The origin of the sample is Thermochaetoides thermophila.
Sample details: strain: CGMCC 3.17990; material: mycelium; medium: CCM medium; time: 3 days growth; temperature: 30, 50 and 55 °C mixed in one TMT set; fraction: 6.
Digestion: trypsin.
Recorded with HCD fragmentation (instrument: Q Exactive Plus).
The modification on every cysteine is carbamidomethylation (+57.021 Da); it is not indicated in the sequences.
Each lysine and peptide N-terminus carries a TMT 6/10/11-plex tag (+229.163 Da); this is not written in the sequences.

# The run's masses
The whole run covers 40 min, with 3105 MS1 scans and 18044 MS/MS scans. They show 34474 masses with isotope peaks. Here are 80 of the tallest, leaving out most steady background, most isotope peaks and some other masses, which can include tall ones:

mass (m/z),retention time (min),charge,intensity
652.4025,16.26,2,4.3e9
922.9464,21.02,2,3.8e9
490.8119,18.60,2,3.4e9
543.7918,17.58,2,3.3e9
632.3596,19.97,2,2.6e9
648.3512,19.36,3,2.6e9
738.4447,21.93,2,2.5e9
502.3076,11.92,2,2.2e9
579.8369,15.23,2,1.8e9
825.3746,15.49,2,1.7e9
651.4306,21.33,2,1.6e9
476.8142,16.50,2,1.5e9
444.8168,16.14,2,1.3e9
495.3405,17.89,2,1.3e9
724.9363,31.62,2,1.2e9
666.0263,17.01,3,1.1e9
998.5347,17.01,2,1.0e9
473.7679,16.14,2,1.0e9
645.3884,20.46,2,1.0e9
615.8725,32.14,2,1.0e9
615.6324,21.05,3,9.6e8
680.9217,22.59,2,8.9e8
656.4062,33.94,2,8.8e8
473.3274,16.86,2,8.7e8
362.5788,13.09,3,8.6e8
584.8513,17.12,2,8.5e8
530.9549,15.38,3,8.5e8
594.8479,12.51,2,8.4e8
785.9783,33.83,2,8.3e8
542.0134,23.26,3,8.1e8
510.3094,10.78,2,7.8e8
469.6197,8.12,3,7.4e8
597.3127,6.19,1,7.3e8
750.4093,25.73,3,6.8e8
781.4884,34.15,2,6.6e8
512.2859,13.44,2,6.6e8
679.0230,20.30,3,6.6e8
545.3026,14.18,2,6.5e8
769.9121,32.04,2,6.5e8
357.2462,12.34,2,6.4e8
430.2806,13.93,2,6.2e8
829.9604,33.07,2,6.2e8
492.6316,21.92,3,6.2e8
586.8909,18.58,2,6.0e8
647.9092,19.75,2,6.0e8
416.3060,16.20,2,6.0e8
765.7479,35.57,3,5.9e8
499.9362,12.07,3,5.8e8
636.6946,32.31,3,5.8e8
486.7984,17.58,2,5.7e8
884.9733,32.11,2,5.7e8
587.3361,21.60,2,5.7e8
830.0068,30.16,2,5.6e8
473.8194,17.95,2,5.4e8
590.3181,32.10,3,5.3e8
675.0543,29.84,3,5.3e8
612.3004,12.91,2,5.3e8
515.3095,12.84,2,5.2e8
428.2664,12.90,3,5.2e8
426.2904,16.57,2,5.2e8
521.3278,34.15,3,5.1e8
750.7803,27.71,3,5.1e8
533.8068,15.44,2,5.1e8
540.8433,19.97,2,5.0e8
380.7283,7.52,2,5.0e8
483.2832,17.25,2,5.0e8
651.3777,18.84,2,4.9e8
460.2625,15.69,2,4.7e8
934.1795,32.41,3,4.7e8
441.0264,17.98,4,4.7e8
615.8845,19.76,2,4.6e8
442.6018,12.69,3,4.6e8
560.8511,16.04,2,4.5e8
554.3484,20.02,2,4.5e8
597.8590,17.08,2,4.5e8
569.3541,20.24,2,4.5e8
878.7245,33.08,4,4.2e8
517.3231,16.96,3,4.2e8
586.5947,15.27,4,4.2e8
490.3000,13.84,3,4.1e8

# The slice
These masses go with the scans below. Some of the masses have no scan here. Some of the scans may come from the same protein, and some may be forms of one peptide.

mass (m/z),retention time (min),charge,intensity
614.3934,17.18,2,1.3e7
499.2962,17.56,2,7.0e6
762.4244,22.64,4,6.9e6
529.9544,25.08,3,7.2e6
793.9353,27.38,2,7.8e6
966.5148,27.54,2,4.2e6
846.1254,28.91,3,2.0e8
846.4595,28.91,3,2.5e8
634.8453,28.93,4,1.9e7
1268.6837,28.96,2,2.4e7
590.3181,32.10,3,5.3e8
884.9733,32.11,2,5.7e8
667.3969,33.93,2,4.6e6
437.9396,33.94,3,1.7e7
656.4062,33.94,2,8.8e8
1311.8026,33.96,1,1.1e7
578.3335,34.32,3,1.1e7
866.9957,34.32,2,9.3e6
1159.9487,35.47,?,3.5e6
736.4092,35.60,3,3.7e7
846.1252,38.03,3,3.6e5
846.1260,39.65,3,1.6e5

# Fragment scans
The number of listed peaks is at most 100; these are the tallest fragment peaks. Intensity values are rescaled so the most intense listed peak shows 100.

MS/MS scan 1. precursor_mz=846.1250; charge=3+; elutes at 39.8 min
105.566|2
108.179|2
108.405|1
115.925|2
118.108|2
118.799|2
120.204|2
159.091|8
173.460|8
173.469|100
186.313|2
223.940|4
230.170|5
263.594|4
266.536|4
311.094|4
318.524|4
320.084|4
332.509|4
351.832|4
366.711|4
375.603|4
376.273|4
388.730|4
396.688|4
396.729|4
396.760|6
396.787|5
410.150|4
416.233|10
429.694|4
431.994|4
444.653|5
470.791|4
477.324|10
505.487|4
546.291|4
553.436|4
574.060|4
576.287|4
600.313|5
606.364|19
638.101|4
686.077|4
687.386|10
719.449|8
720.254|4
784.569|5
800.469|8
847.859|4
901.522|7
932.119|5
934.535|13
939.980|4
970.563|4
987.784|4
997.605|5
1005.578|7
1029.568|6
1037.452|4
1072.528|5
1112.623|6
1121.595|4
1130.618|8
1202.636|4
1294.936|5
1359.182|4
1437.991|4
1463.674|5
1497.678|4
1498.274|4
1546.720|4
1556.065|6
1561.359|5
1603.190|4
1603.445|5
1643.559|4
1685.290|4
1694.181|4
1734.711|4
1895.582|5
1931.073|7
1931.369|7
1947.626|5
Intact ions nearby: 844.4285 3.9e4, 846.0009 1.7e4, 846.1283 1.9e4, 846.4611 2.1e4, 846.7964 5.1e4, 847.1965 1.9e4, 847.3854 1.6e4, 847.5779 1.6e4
Rank 1: AN[Deamidated]GLTLTQTWNTANTLETK
Probability: 98%
From: Mitochondrial outer membrane protein porin (CTHT_0063120, G0SEB1, Chaetomium thermophilum)
Peaks accounted for: 376.273 [y_1], 477.324 [y_2], 606.364 [y_3], 719.449 [y_4], 934.535 [y_6], 1005.578 [y_7], 416.233 [b_2], 687.386 [b_5], 800.469 [b_6], 901.522 [b_7], 1029.568 [b_8], 1130.618 [b_9], 1202.636 [y_9-H2O], 1112.623 [b_9-H2O], 159.091 [imm. W], 230.170 [cleaved tag]

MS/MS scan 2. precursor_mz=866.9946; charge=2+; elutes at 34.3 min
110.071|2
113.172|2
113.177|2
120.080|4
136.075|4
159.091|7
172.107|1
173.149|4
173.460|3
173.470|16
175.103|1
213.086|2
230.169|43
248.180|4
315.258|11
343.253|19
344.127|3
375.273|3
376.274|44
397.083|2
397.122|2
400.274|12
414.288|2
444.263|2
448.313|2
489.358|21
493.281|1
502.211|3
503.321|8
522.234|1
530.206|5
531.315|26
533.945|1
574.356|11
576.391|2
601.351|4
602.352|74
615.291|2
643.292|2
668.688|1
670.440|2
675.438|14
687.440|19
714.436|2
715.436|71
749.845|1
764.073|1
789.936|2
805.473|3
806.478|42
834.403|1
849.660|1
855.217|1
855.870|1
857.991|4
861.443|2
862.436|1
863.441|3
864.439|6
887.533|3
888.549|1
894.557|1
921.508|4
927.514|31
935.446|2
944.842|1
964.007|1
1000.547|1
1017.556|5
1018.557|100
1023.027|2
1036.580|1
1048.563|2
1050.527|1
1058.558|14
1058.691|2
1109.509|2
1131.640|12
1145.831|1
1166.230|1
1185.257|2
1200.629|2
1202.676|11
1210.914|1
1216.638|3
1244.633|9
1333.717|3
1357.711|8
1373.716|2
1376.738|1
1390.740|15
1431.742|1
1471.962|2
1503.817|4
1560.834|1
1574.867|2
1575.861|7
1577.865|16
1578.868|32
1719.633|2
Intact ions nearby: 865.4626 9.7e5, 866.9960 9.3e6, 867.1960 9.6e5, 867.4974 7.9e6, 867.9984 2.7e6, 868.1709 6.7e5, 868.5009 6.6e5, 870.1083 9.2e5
Rank 1: LGMAIPDMWIK
Probability: 99%
From: 1,4-alpha-glucan-branching enzyme (CTHT_0006230, G0RYC8, Chaetomium thermophilum)
Peaks accounted for: 376.274 [y_1], 489.358 [y_2], 675.438 [y_3], 806.478 [y_4], 921.508 [y_5], 1018.557 [y_6], 1131.640 [y_7], 1202.676 [y_8], 1333.717 [y_9], 1390.740 [y_10], 343.253 [b_1], 400.274 [b_2], 531.315 [b_3], 602.352 [b_4], 715.436 [b_5], 927.514 [b_7], 1058.558 [b_8], 1244.633 [b_9], 1357.711 [b_10], 1000.547 [y_6-H2O], 1373.716 [y_10-NH3], 315.258 [a_1], 503.321 [a_3], 574.356 [a_4], 687.440 [a_5], 1216.638 [a_9], 857.991 [precursor-H2O++], 213.086 [internal-PD], 344.127 [internal-PDM], 530.206 [internal-PDMW], 643.292 [internal-PDMWI], 159.091 [imm. W], 230.169 [cleaved tag]

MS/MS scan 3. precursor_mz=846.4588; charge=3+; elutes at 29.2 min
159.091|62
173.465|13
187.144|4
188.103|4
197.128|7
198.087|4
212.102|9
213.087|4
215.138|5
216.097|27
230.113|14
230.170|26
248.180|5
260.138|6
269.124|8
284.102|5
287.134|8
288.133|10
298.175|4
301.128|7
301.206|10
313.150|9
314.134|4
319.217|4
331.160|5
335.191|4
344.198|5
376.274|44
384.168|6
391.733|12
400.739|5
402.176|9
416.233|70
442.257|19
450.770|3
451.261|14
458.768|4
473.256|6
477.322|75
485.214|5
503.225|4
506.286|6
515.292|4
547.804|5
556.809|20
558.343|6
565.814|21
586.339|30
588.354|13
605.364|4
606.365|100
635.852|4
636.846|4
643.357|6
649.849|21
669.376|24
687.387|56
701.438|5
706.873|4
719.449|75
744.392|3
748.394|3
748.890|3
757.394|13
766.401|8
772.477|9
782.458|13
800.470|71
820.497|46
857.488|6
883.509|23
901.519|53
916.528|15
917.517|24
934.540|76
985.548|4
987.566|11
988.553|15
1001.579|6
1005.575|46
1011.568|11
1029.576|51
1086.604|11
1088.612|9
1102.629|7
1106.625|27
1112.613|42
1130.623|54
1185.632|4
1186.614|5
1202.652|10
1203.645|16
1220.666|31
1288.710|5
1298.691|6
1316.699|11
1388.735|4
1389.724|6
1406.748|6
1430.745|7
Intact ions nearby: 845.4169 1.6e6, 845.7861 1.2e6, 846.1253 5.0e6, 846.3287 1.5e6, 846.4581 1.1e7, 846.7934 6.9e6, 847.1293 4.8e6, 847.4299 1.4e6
Rank 1: AN[Deamidated]GLTLTQTWNTANTLETK at M+1
Probability: 90%
From: Mitochondrial outer membrane protein porin (CTHT_0063120, G0SEB1, Chaetomium thermophilum)
Peaks accounted for: 376.274 [y_1], 477.322 [y_2], 606.365 [y_3], 719.449 [y_4], 820.497 [y_5], 934.540 [y_6], 1005.575 [y_7], 1106.625 [y_8], 1220.666 [y_9], 1406.748 [y_10], 301.206 [b_1], 416.233 [b_2], 473.256 [b_3], 586.339 [b_4], 687.387 [b_5], 800.470 [b_6], 901.519 [b_7], 1029.576 [b_8], 1130.623 [b_9], 1316.699 [b_10], 1430.745 [b_11], 588.354 [y_3-H2O], 701.438 [y_4-H2O], 916.528 [y_6-H2O], 917.517 [y_6-NH3], 458.768 [y_6-H2O++], 987.566 [y_7-H2O], 988.553 [y_7-NH3], 1088.612 [y_8-H2O], 1202.652 [y_9-H2O], 1203.645 [y_9-NH3], 1388.735 [y_10-H2O], 1389.724 [y_10-NH3], 669.376 [b_5-H2O], 782.458 [b_6-H2O], 883.509 [b_7-H2O], 1011.568 [b_8-H2O], 1112.613 [b_9-H2O], 1298.691 [b_10-H2O], 558.343 [a_4], 772.477 [a_6], 1001.579 [a_8], 1102.629 [a_9], 1288.710 [a_10], 187.144 [internal-LT-CO], 188.103 [internal-NT-CO], 197.128 [internal-LT-H2O], 198.087 [internal-NT-H2O], 212.102 [internal-TQ-H2O], 215.138 [internal-LT], 216.097 [internal-NT], 230.113 [internal-TQ], 260.138 [internal-TW-CO], 269.124 [internal-NTA-H2O], 287.134 [internal-NTA], 288.133 [internal-TW], 301.128 [internal-WN], 313.150 [internal-TQT-H2O], 331.160 [internal-TQT], 384.168 [internal-TWN-H2O], 402.176 [internal-TWN], 503.225 [internal-TWNT], 159.091 [imm. W], 230.170 [cleaved tag]

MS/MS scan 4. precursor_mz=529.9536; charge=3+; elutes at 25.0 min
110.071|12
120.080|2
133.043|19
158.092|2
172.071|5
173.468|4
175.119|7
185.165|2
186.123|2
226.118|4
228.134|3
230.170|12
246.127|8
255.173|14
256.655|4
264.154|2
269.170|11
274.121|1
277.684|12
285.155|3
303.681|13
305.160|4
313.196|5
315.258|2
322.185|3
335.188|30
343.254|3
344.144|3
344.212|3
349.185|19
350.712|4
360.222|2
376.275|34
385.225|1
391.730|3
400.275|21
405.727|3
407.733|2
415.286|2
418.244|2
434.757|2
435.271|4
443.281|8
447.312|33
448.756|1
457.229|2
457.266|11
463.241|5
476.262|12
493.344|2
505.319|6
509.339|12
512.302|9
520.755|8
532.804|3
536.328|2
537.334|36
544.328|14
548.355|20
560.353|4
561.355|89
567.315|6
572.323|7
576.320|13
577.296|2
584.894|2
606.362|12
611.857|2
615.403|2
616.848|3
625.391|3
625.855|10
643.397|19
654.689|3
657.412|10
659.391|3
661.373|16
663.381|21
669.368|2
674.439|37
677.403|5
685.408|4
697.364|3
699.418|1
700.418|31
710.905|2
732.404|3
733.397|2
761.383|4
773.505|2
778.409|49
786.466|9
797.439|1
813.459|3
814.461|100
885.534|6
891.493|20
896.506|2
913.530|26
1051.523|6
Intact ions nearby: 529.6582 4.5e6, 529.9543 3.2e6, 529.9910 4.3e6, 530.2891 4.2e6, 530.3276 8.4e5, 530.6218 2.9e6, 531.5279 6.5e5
Rank 1: IGHCLN[Deamidated]DLLFR
Probability: 99%
From: Formyltetrahydrofolate deformylase-like protein (CTHT_0010500, G0S0M1, Chaetomium thermophilum)
Peaks accounted for: 175.119 [y_1], 322.185 [y_2], 435.271 [y_3], 548.355 [y_4], 663.381 [y_5], 778.409 [y_6], 891.493 [y_7], 1051.523 [y_8], 343.254 [b_1], 400.275 [b_2], 537.334 [b_3], 269.170 [b_3++], 697.364 [b_4], 349.185 [b_4++], 405.727 [b_5++], 463.241 [b_6++], 520.755 [b_7++], 577.296 [b_8++], 158.092 [y_1-NH3], 305.160 [y_2-NH3], 418.244 [y_3-NH3], 761.383 [y_6-NH3], 315.258 [a_1], 509.339 [a_3], 669.368 [a_4], 344.144 [internal-LN[Deamidated]D], 457.229 [internal-LN[Deamidated]DL], 110.071 [imm. H], 120.080 [imm. F], 133.043 [imm. C(cam)], 230.170 [cleaved tag]

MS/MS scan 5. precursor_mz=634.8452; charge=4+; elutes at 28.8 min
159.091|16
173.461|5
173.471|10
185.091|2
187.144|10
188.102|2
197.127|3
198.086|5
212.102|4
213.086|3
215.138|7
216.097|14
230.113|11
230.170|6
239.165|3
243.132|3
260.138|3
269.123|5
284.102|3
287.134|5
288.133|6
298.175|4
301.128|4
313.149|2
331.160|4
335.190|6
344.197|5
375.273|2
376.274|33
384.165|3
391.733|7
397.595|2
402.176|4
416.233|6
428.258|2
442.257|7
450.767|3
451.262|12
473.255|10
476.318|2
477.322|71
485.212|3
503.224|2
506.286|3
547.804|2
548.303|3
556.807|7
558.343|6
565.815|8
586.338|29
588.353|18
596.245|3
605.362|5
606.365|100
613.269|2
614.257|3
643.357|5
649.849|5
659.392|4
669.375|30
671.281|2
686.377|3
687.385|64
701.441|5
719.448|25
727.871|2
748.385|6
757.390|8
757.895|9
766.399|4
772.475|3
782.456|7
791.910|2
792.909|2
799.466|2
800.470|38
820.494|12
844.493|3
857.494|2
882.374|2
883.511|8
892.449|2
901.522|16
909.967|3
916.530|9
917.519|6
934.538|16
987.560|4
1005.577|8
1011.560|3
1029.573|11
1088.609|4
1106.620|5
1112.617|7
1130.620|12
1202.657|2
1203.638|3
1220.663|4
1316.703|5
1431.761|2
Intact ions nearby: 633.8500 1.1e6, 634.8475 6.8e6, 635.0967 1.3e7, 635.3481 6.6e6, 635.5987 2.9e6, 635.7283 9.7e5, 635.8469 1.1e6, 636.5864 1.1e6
Same neutral mass as scan 1, in a different charge state, but 11 min earlier. Recurring here: that scan's b_8, b_9, y_1, y_2, y_3, y_4, y_6 and y_7.
Rank 1: AN[Deamidated]GLTLTQTWNTANTLETK
Probability: 98%
From: Mitochondrial outer membrane protein porin (CTHT_0063120, G0SEB1, Chaetomium thermophilum)
Peaks accounted for: 376.274 [y_1], 477.322 [y_2], 239.165 [y_2++], 606.365 [y_3], 719.448 [y_4], 820.494 [y_5], 934.538 [y_6], 1005.577 [y_7], 1106.620 [y_8], 1220.663 [y_9], 416.233 [b_2], 473.255 [b_3], 586.338 [b_4], 687.385 [b_5], 800.470 [b_6], 901.522 [b_7], 1029.573 [b_8], 1130.620 [b_9], 1316.703 [b_10], 588.353 [y_3-H2O], 701.441 [y_4-H2O], 916.530 [y_6-H2O], 917.519 [y_6-NH3], 987.560 [y_7-H2O], 1088.609 [y_8-H2O], 1202.657 [y_9-H2O], 1203.638 [y_9-NH3], 669.375 [b_5-H2O], 782.456 [b_6-H2O], 883.511 [b_7-H2O], 1011.560 [b_8-H2O], 1112.617 [b_9-H2O], 558.343 [a_4], 659.392 [a_5], 772.475 [a_6], 187.144 [internal-LT-CO], 188.102 [internal-NT-CO], 197.127 [internal-LT-H2O], 198.086 [internal-NT-H2O], 212.102 [internal-TQ-H2O], 215.138 [internal-LT], 216.097 [internal-NT], 230.113 [internal-TQ], 243.132 [internal-LE], 260.138 [internal-TW-CO], 269.123 [internal-NTA-H2O], 287.134 [internal-NTA], 288.133 [internal-TW], 301.128 [internal-WN], 313.149 [internal-TQT-H2O], 331.160 [internal-TQT], 384.165 [internal-TWN-H2O], 402.176 [internal-TWN], 503.224 [internal-TWNT], 159.091 [imm. W], 230.170 [cleaved tag]

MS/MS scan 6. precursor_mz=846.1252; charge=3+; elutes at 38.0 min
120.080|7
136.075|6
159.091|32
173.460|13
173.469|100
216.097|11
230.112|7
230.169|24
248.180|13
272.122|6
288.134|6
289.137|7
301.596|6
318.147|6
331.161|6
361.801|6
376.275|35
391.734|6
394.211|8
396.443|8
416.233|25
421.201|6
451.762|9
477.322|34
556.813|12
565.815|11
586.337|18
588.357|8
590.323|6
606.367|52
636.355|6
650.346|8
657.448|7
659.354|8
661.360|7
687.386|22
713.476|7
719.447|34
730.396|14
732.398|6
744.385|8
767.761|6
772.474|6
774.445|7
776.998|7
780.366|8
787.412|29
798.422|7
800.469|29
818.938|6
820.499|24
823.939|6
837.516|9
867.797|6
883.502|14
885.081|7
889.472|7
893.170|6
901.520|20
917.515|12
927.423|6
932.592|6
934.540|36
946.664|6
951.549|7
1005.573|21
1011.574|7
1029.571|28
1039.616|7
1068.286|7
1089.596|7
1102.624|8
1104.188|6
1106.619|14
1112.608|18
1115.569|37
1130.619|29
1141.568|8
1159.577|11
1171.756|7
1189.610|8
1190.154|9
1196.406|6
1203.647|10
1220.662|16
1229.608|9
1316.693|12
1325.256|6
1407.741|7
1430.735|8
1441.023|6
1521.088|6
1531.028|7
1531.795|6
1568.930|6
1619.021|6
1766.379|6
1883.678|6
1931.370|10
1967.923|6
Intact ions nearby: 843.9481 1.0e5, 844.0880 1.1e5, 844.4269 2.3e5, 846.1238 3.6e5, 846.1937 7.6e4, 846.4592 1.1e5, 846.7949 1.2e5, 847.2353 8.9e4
Same precursor as scan 1, but 2 min earlier. The peaks in common include that scan's b_8, b_9, y_1, y_2, y_3, y_4, y_6 and y_7.
Rank 1: AN[Deamidated]GLTLTQTWNTANTLETK
Probability: 98%
From: Mitochondrial outer membrane protein porin (CTHT_0063120, G0SEB1, Chaetomium thermophilum)
Peaks accounted for: 376.275 [y_1], 477.322 [y_2], 606.367 [y_3], 719.447 [y_4], 820.499 [y_5], 934.540 [y_6], 1005.573 [y_7], 1106.619 [y_8], 1220.662 [y_9], 416.233 [b_2], 586.337 [b_4], 687.386 [b_5], 800.469 [b_6], 901.520 [b_7], 1029.571 [b_8], 1130.619 [b_9], 1316.693 [b_10], 1430.735 [b_11], 1531.795 [b_12], 588.357 [y_3-H2O], 917.515 [y_6-NH3], 1089.596 [y_8-NH3], 1203.647 [y_9-NH3], 883.502 [b_7-H2O], 1011.574 [b_8-H2O], 1112.608 [b_9-H2O], 772.474 [a_6], 1102.624 [a_9], 216.097 [internal-NT], 230.112 [internal-TQ], 288.134 [internal-TW], 331.161 [internal-TQT], 159.091 [imm. W], 230.169 [cleaved tag]

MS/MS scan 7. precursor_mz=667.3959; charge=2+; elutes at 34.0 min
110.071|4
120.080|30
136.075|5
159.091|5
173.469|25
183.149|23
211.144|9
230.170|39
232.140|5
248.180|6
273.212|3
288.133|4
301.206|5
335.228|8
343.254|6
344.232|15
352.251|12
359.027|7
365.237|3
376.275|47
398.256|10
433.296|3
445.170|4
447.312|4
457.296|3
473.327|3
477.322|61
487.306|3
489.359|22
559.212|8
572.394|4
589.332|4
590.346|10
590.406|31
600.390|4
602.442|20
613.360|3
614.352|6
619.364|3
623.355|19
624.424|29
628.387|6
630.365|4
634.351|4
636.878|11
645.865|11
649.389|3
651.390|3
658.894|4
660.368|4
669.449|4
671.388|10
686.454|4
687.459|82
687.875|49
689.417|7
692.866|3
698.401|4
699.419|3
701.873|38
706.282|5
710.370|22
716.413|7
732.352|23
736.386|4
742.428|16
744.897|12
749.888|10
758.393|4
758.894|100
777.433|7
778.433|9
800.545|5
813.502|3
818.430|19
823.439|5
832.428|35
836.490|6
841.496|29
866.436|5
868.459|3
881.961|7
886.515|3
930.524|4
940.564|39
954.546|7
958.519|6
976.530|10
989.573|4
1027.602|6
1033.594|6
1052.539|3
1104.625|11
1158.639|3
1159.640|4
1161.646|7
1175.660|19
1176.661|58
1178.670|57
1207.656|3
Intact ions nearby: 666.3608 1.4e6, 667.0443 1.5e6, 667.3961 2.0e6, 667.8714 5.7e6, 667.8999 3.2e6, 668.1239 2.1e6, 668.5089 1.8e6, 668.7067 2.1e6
Rank 1: AFFDLLK with a sodium ion in place of a proton (+21.982 Da) (unlocalised)
Probability: 40%
Not ruled out: something unlisted, 60%
From: Mitochondrial outer membrane protein porin (CTHT_0063120, G0SEB1, Chaetomium thermophilum), if the peptide is right
Peaks accounted for: 376.275 [y_1], 489.359 [y_2], 602.442 [y_3], 886.515 [y_5], 1033.594 [y_6], 301.206 [b_1], 732.352 [b_4], 958.519 [b_6], 273.212 [a_1], 930.524 [a_6], 120.080 [imm. F], 230.170 [cleaved tag]

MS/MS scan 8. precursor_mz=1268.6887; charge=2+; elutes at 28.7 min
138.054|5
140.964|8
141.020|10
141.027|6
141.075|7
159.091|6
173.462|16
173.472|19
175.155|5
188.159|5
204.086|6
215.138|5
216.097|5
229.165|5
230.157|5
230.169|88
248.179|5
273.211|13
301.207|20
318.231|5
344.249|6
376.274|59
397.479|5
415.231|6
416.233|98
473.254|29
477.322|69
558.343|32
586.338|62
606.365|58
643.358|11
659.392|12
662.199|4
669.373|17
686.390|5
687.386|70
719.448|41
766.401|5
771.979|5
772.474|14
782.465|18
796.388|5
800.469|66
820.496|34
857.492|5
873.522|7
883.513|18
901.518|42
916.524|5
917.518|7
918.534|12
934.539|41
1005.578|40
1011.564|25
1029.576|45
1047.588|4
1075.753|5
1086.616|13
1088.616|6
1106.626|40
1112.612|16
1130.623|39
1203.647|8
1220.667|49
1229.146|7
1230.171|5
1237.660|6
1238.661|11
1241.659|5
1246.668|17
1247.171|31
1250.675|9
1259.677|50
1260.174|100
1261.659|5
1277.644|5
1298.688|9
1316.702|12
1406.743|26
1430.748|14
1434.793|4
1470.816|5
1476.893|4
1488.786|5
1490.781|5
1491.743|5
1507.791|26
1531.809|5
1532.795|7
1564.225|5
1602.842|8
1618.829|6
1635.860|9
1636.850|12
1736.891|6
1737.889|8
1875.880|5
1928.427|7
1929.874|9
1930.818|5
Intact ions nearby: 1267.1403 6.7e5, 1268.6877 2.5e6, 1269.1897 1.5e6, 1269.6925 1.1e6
The same neutral mass as scan 6, at another charge, but 9 min earlier. Shared peaks include that scan's y_2, y_3, y_4, y_5, y_6, y_7, y_8 and y_9.
Rank 1: AN[Deamidated]GLTLTQTWNTANTLETK
Probability: 99%
From: Mitochondrial outer membrane protein porin (CTHT_0063120, G0SEB1, Chaetomium thermophilum)
Peaks accounted for: 376.274 [y_1], 477.322 [y_2], 606.365 [y_3], 719.448 [y_4], 820.496 [y_5], 934.539 [y_6], 1005.578 [y_7], 1106.626 [y_8], 1220.667 [y_9], 1406.743 [y_10], 1507.791 [y_11], 1635.860 [y_12], 1736.891 [y_13], 301.207 [b_1], 416.233 [b_2], 473.254 [b_3], 586.338 [b_4], 687.386 [b_5], 800.469 [b_6], 901.518 [b_7], 1029.576 [b_8], 1130.623 [b_9], 1316.702 [b_10], 1430.748 [b_11], 1602.842 [b_13], 916.524 [y_6-H2O], 917.518 [y_6-NH3], 1088.616 [y_8-H2O], 1203.647 [y_9-NH3], 1618.829 [y_12-NH3], 669.373 [b_5-H2O], 782.465 [b_6-H2O], 883.513 [b_7-H2O], 1011.564 [b_8-H2O], 1112.612 [b_9-H2O], 1298.688 [b_10-H2O], 273.211 [a_1], 558.343 [a_4], 659.392 [a_5], 772.474 [a_6], 873.522 [a_7], 1259.677 [precursor-H2O++], 1260.174 [precursor-NH3++], 215.138 [internal-LT], 216.097 [internal-NT], 159.091 [imm. W], 230.169 [cleaved tag], 1636.850 [y_12 isotope], 1737.889 [y_13 isotope]

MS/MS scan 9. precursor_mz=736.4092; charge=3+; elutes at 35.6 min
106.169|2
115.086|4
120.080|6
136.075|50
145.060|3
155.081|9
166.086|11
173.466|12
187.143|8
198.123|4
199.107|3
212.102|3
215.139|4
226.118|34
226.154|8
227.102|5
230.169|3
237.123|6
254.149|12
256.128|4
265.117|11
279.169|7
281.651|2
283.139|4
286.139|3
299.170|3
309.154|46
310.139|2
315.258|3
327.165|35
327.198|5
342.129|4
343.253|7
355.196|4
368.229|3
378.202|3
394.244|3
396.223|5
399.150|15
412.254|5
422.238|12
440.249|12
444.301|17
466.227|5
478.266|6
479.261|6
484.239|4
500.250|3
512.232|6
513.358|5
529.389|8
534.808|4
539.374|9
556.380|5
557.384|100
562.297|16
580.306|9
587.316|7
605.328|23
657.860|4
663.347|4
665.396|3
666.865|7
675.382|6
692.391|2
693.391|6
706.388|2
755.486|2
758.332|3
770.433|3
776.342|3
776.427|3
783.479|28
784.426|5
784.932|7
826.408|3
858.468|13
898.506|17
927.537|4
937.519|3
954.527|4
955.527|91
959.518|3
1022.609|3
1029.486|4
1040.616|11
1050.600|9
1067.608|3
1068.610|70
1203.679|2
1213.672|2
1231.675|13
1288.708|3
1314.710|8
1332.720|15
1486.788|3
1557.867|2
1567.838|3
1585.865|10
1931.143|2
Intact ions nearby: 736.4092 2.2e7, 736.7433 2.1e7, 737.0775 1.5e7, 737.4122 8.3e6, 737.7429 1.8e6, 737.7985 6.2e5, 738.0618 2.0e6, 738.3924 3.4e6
Rank 1: unidentified

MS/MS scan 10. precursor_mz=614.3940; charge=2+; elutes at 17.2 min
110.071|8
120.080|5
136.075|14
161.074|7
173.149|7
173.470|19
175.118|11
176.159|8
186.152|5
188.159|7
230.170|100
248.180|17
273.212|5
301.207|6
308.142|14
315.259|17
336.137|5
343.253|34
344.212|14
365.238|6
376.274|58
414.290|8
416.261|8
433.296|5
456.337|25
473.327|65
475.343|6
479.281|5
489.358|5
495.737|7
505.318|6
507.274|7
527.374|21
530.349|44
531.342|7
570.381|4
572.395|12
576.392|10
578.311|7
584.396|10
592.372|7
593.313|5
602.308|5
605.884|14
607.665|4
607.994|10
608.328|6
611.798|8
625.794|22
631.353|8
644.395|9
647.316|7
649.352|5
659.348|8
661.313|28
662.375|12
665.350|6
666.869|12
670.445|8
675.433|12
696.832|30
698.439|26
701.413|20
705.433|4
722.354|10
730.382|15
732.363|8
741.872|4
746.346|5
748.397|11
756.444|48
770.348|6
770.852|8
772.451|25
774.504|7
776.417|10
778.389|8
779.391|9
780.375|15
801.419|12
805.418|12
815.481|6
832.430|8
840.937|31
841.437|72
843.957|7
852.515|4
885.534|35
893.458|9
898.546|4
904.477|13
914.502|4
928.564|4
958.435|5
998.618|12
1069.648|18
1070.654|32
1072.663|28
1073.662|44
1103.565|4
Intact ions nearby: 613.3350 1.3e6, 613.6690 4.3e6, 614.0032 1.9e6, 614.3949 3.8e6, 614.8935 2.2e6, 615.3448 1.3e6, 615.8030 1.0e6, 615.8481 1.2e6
Rank 1: ILAGNPGK
Probability: 99%
From: Metallo-beta-lactamase domain-containing protein (CTHT_0048770, G0SB38, Chaetomium thermophilum)
Peaks accounted for: 376.274 [y_1], 433.296 [y_2], 530.349 [y_3], 644.395 [y_4], 701.413 [y_5], 772.451 [y_6], 885.534 [y_7], 343.253 [b_1], 456.337 [b_2], 527.374 [b_3], 584.396 [b_4], 698.439 [b_5], 852.515 [b_7], 315.259 [a_1], 670.445 [a_5], 605.884 [precursor-NH3++], 230.170 [cleaved tag]
Likely interfering peptide: TDFETGQQESIK, charge 3, m/z 614.33; its peaks: 489.358 [y_2], 576.392 [y_3], 593.313 [b_3], 705.433 [y_4], 722.354 [b_4]

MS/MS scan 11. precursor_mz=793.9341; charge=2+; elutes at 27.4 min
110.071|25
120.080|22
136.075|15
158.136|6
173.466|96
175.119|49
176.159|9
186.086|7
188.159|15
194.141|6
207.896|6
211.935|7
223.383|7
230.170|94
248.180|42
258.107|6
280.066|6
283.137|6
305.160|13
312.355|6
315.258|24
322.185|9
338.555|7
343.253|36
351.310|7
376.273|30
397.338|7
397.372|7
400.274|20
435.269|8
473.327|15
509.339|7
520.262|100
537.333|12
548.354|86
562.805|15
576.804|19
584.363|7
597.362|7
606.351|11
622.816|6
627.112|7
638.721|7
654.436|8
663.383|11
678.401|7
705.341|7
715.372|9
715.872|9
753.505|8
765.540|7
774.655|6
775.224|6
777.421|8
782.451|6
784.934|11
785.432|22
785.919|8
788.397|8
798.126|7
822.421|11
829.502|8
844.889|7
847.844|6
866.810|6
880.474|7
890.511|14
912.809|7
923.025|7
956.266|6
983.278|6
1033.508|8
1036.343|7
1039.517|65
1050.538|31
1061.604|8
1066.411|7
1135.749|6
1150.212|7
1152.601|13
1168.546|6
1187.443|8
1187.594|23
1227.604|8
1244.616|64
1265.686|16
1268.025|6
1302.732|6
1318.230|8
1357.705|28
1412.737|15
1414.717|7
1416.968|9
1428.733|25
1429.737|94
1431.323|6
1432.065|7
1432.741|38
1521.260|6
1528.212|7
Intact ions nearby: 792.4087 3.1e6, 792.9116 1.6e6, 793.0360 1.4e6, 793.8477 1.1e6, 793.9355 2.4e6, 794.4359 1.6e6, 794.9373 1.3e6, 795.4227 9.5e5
Against scan 4, this peptide measures about 0.99 Da lighter. Recurring here: that scan's b_1, b_2, b_3, y_1, y_2, y_3, y_4 and y_5. Moved by the same mass, divided by the ion's charge: scan 4's b_7++ to 520.262, b_8++ to 576.804, y_6 to 777.421, y_7 to 890.511, y_8 to 1050.538.
Rank 1: IGHCLNDLLFR
Probability: 99%
From: Formyltetrahydrofolate deformylase-like protein (CTHT_0010500, G0S0M1, Chaetomium thermophilum)
Peaks accounted for: 175.119 [y_1], 322.185 [y_2], 435.269 [y_3], 548.354 [y_4], 663.383 [y_5], 777.421 [y_6], 890.511 [y_7], 1050.538 [y_8], 1187.594 [y_9], 1244.616 [y_10], 622.816 [y_10++], 343.253 [b_1], 400.274 [b_2], 537.333 [b_3], 1039.517 [b_7], 520.262 [b_7++], 1152.601 [b_8], 576.804 [b_8++], 1265.686 [b_9], 305.160 [y_2-NH3], 1033.508 [y_8-NH3], 315.258 [a_1], 509.339 [a_3], 784.934 [precursor-H2O++], 110.071 [imm. H], 120.080 [imm. F], 230.170 [cleaved tag]

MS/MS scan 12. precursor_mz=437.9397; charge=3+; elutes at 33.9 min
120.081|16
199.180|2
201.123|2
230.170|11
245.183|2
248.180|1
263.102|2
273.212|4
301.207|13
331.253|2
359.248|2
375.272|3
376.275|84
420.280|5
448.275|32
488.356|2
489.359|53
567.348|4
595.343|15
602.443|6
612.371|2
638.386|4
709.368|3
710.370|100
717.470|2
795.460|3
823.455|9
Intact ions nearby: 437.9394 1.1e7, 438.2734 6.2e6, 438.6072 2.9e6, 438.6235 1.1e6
Rank 1: AFFDLLK
Probability: 99%
From: Mitochondrial outer membrane protein porin (CTHT_0063120, G0SEB1, Chaetomium thermophilum)
Peaks accounted for: 376.275 [y_1], 489.359 [y_2], 245.183 [y_2++], 602.443 [y_3], 717.470 [y_4], 301.207 [b_1], 448.275 [b_2], 595.343 [b_3], 710.370 [b_4], 823.455 [b_5], 359.248 [y_1-NH3], 273.212 [a_1], 420.280 [a_2], 567.348 [a_3], 795.460 [a_5], 263.102 [internal-FD], 120.081 [imm. F], 230.170 [cleaved tag]

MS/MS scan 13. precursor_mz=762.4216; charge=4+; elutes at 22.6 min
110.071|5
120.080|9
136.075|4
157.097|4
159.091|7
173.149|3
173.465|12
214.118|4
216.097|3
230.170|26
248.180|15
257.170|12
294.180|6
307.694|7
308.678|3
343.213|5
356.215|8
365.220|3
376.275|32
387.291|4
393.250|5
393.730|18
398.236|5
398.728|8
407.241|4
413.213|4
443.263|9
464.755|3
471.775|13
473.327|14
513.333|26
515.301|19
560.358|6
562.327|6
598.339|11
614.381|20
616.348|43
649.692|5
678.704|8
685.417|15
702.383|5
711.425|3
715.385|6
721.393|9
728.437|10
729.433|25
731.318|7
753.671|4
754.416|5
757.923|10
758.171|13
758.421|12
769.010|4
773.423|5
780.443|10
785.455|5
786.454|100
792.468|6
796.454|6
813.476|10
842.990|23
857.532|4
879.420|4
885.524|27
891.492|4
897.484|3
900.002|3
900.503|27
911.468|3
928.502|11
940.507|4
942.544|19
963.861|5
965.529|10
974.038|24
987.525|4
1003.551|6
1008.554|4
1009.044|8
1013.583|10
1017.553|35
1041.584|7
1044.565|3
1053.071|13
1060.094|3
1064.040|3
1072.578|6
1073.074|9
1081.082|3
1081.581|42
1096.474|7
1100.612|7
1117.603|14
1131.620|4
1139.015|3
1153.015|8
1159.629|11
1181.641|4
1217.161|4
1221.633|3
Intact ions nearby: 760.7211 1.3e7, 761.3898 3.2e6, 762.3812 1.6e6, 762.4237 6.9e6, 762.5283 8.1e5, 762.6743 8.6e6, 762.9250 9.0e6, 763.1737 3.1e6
Rank 1: no confident match

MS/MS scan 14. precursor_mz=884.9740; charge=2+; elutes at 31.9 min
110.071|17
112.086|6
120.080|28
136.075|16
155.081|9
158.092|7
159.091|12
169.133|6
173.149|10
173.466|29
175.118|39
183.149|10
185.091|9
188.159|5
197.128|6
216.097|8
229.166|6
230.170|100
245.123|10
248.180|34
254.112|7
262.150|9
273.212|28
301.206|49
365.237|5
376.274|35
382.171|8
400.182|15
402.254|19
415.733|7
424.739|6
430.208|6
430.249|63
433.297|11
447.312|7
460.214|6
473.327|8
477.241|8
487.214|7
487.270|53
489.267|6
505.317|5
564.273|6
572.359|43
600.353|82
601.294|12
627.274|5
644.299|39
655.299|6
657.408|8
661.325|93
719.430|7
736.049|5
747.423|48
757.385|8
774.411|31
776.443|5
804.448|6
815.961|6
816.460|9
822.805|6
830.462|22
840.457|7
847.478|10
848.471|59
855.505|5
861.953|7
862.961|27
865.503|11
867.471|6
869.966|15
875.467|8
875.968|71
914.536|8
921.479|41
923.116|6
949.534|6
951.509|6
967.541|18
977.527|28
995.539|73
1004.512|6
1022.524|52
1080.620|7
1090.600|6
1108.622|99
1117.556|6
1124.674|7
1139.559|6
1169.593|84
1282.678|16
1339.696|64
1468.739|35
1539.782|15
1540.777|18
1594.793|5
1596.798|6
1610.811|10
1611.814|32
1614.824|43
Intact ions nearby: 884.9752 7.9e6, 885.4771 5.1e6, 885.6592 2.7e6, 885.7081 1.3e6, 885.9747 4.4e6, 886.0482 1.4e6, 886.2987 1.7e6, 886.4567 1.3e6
Rank 1: AEGIFTFLPSSQSR
Probability: 99%
From: Mitochondrial outer membrane protein porin (CTHT_0063120, G0SEB1, Chaetomium thermophilum)
Peaks accounted for: 175.118 [y_1], 262.150 [y_2], 477.241 [y_4], 564.273 [y_5], 661.325 [y_6], 774.411 [y_7], 921.479 [y_8], 1022.524 [y_9], 1169.593 [y_10], 1282.678 [y_11], 1339.696 [y_12], 1468.739 [y_13], 301.206 [b_1], 430.249 [b_2], 487.270 [b_3], 600.353 [b_4], 747.423 [b_5], 848.471 [b_6], 995.539 [b_7], 1108.622 [b_8], 158.092 [y_1-NH3], 245.123 [y_2-NH3], 460.214 [y_4-NH3], 644.299 [y_6-NH3], 757.385 [y_7-NH3], 1004.512 [y_9-H2O], 830.462 [b_6-H2O], 977.527 [b_7-H2O], 273.212 [a_1], 402.254 [a_2], 572.359 [a_4], 719.430 [a_5], 967.541 [a_7], 1080.620 [a_8], 875.968 [precursor-H2O++], 185.091 [internal-PS], 216.097 [internal-SQ], 400.182 [internal-PSSQ], 487.214 [internal-PSSQS], 112.086 [imm. R-NH3], 120.080 [imm. F], 230.170 [cleaved tag]

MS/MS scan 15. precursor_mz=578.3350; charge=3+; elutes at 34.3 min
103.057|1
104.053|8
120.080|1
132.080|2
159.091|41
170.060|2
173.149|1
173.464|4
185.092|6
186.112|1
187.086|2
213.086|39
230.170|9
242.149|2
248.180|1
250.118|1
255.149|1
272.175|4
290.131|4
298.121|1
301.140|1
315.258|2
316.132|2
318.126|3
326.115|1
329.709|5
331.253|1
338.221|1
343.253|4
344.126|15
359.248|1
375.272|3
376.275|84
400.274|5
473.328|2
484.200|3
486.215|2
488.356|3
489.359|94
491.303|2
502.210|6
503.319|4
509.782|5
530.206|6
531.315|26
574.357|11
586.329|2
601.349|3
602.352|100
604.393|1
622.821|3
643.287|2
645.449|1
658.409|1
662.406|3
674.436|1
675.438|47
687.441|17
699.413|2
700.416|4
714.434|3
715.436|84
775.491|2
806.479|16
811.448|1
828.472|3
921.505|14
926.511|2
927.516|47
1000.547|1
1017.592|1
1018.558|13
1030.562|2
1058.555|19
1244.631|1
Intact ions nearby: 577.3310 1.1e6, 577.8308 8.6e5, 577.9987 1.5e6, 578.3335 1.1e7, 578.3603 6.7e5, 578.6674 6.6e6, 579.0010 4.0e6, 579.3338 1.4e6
The same neutral mass as scan 2, at another charge and at about the same time. Shared peaks include scan 2's b_8, b_9, y_1, y_2, y_3, y_4, y_5 and y_6.
Rank 1: LGMAIPDMWIK
Probability: 99%
From: 1,4-alpha-glucan-branching enzyme (CTHT_0006230, G0RYC8, Chaetomium thermophilum)
Peaks accounted for: 376.275 [y_1], 489.359 [y_2], 675.438 [y_3], 338.221 [y_3++], 806.479 [y_4], 921.505 [y_5], 1018.558 [y_6], 509.782 [y_6++], 343.253 [b_1], 400.274 [b_2], 531.315 [b_3], 602.352 [b_4], 715.436 [b_5], 927.516 [b_7], 1058.555 [b_8], 1244.631 [b_9], 359.248 [y_1-NH3], 658.409 [y_3-NH3], 329.709 [y_3-NH3++], 1000.547 [y_6-H2O], 315.258 [a_1], 503.319 [a_3], 574.357 [a_4], 687.441 [a_5], 1030.562 [a_8], 185.092 [internal-PD-CO], 213.086 [internal-PD], 290.131 [internal-MW-CO], 318.126 [internal-MW], 344.126 [internal-PDM], 530.206 [internal-PDMW], 643.287 [internal-PDMWI], 104.053 [imm. M], 159.091 [imm. W], 230.170 [cleaved tag]

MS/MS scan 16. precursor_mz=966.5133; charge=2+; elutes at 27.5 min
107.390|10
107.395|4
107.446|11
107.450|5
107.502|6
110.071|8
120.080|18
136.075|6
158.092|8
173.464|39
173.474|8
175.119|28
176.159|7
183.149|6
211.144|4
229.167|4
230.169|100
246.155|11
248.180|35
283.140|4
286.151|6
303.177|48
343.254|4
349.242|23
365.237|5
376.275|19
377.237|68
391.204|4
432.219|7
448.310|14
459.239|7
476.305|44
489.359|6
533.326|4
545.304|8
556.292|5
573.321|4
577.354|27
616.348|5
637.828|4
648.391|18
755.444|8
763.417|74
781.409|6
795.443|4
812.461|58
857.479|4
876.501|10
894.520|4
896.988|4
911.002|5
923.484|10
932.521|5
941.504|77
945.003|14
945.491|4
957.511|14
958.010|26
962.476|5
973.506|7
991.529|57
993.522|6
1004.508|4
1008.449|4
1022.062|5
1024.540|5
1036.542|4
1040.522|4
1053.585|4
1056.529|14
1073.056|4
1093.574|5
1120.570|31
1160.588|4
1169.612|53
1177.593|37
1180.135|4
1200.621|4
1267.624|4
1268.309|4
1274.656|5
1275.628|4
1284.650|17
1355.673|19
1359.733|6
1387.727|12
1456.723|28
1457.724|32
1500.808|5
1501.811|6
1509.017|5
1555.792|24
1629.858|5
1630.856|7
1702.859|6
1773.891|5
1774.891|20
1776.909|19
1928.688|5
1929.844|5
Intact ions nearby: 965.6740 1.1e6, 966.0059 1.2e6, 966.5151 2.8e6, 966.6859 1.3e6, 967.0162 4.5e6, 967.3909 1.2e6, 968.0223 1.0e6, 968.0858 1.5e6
Rank 1: FVTADLDEGPIIEQR
Probability: 99%
From: Formyltetrahydrofolate deformylase-like protein (CTHT_0010500, G0S0M1, Chaetomium thermophilum)
Peaks accounted for: 175.119 [y_1], 303.177 [y_2], 432.219 [y_3], 545.304 [y_4], 755.444 [y_6], 812.461 [y_7], 941.504 [y_8], 1056.529 [y_9], 1169.612 [y_10], 1284.650 [y_11], 1355.673 [y_12], 1456.723 [y_13], 1555.792 [y_14], 377.237 [b_1], 476.305 [b_2], 577.354 [b_3], 648.391 [b_4], 763.417 [b_5], 876.501 [b_6], 991.529 [b_7], 1120.570 [b_8], 1177.593 [b_9], 1387.727 [b_11], 1500.808 [b_12], 1629.858 [b_13], 158.092 [y_1-NH3], 286.151 [y_2-NH3], 923.484 [y_8-H2O], 1267.624 [y_11-NH3], 349.242 [a_1], 448.310 [a_2], 1359.733 [a_11], 957.511 [precursor-H2O++], 958.010 [precursor-NH3++], 183.149 [internal-PI-CO], 211.144 [internal-PI], 120.080 [imm. F], 230.169 [cleaved tag], 1457.724 [y_13 isotope], 1501.811 [b_12 isotope], 1630.856 [b_13 isotope]

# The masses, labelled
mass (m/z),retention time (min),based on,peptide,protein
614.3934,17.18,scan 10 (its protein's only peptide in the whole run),ILAGNPGK,Metallo-beta-lactamase domain-containing protein (G0SB38) (rests on one peptide)
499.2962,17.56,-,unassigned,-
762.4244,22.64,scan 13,unassigned,-
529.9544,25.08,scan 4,IGHCLN[Deamidated]DLLFR,Formyltetrahydrofolate deformylase-like protein (G0S0M1)
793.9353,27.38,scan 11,IGHCLNDLLFR,Formyltetrahydrofolate deformylase-like protein (G0S0M1)
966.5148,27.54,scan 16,FVTADLDEGPIIEQR,Formyltetrahydrofolate deformylase-like protein (G0S0M1)
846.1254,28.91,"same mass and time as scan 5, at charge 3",AN[Deamidated]GLTLTQTWNTANTLETK,Mitochondrial outer membrane protein porin (G0SEB1)
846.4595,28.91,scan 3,AN[Deamidated]GLTLTQTWNTANTLETK at M+1,Mitochondrial outer membrane protein porin (G0SEB1)
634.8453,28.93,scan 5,AN[Deamidated]GLTLTQTWNTANTLETK,Mitochondrial outer membrane protein porin (G0SEB1)
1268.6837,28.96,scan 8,AN[Deamidated]GLTLTQTWNTANTLETK,Mitochondrial outer membrane protein porin (G0SEB1)
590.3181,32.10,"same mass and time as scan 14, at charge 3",AEGIFTFLPSSQSR,Mitochondrial outer membrane protein porin (G0SEB1)
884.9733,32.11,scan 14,AEGIFTFLPSSQSR,Mitochondrial outer membrane protein porin (G0SEB1)
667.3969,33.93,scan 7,AFFDLLK + a sodium ion in place of a proton (+21.982 Da) (site open) (only a guess),"Mitochondrial outer membrane protein porin (G0SEB1), if the peptide is right"
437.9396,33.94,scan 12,AFFDLLK,Mitochondrial outer membrane protein porin (G0SEB1)
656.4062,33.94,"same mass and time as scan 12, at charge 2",AFFDLLK,Mitochondrial outer membrane protein porin (G0SEB1)
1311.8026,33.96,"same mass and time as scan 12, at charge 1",AFFDLLK,Mitochondrial outer membrane protein porin (G0SEB1)
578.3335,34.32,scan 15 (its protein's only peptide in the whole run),LGMAIPDMWIK,"1,4-alpha-glucan-branching enzyme (G0RYC8) (rests on one peptide)"
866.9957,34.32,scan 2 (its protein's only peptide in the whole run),LGMAIPDMWIK,"1,4-alpha-glucan-branching enzyme (G0RYC8) (rests on one peptide)"
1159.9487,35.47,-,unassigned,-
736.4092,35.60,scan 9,unassigned,-
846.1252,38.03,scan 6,AN[Deamidated]GLTLTQTWNTANTLETK,Mitochondrial outer membrane protein porin (G0SEB1)
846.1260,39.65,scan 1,AN[Deamidated]GLTLTQTWNTANTLETK,Mitochondrial outer membrane protein porin (G0SEB1)

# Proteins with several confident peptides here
- Scans 1, 3, 5, 6, 8, 12 and 14: 3 peptides of Mitochondrial outer membrane protein porin (CTHT_0063120, G0SEB1, Chaetomium thermophilum). These scans cover residues 65-83, 96-109 and 126-132 of its 283 residues. Scan 7 may belong here too.
- Scans 4, 11 and 16: 2 peptides of Formyltetrahydrofolate deformylase-like protein (CTHT_0010500, G0S0M1, Chaetomium thermophilum). These scans cover residues 98-108 and 223-237 of its 285 residues.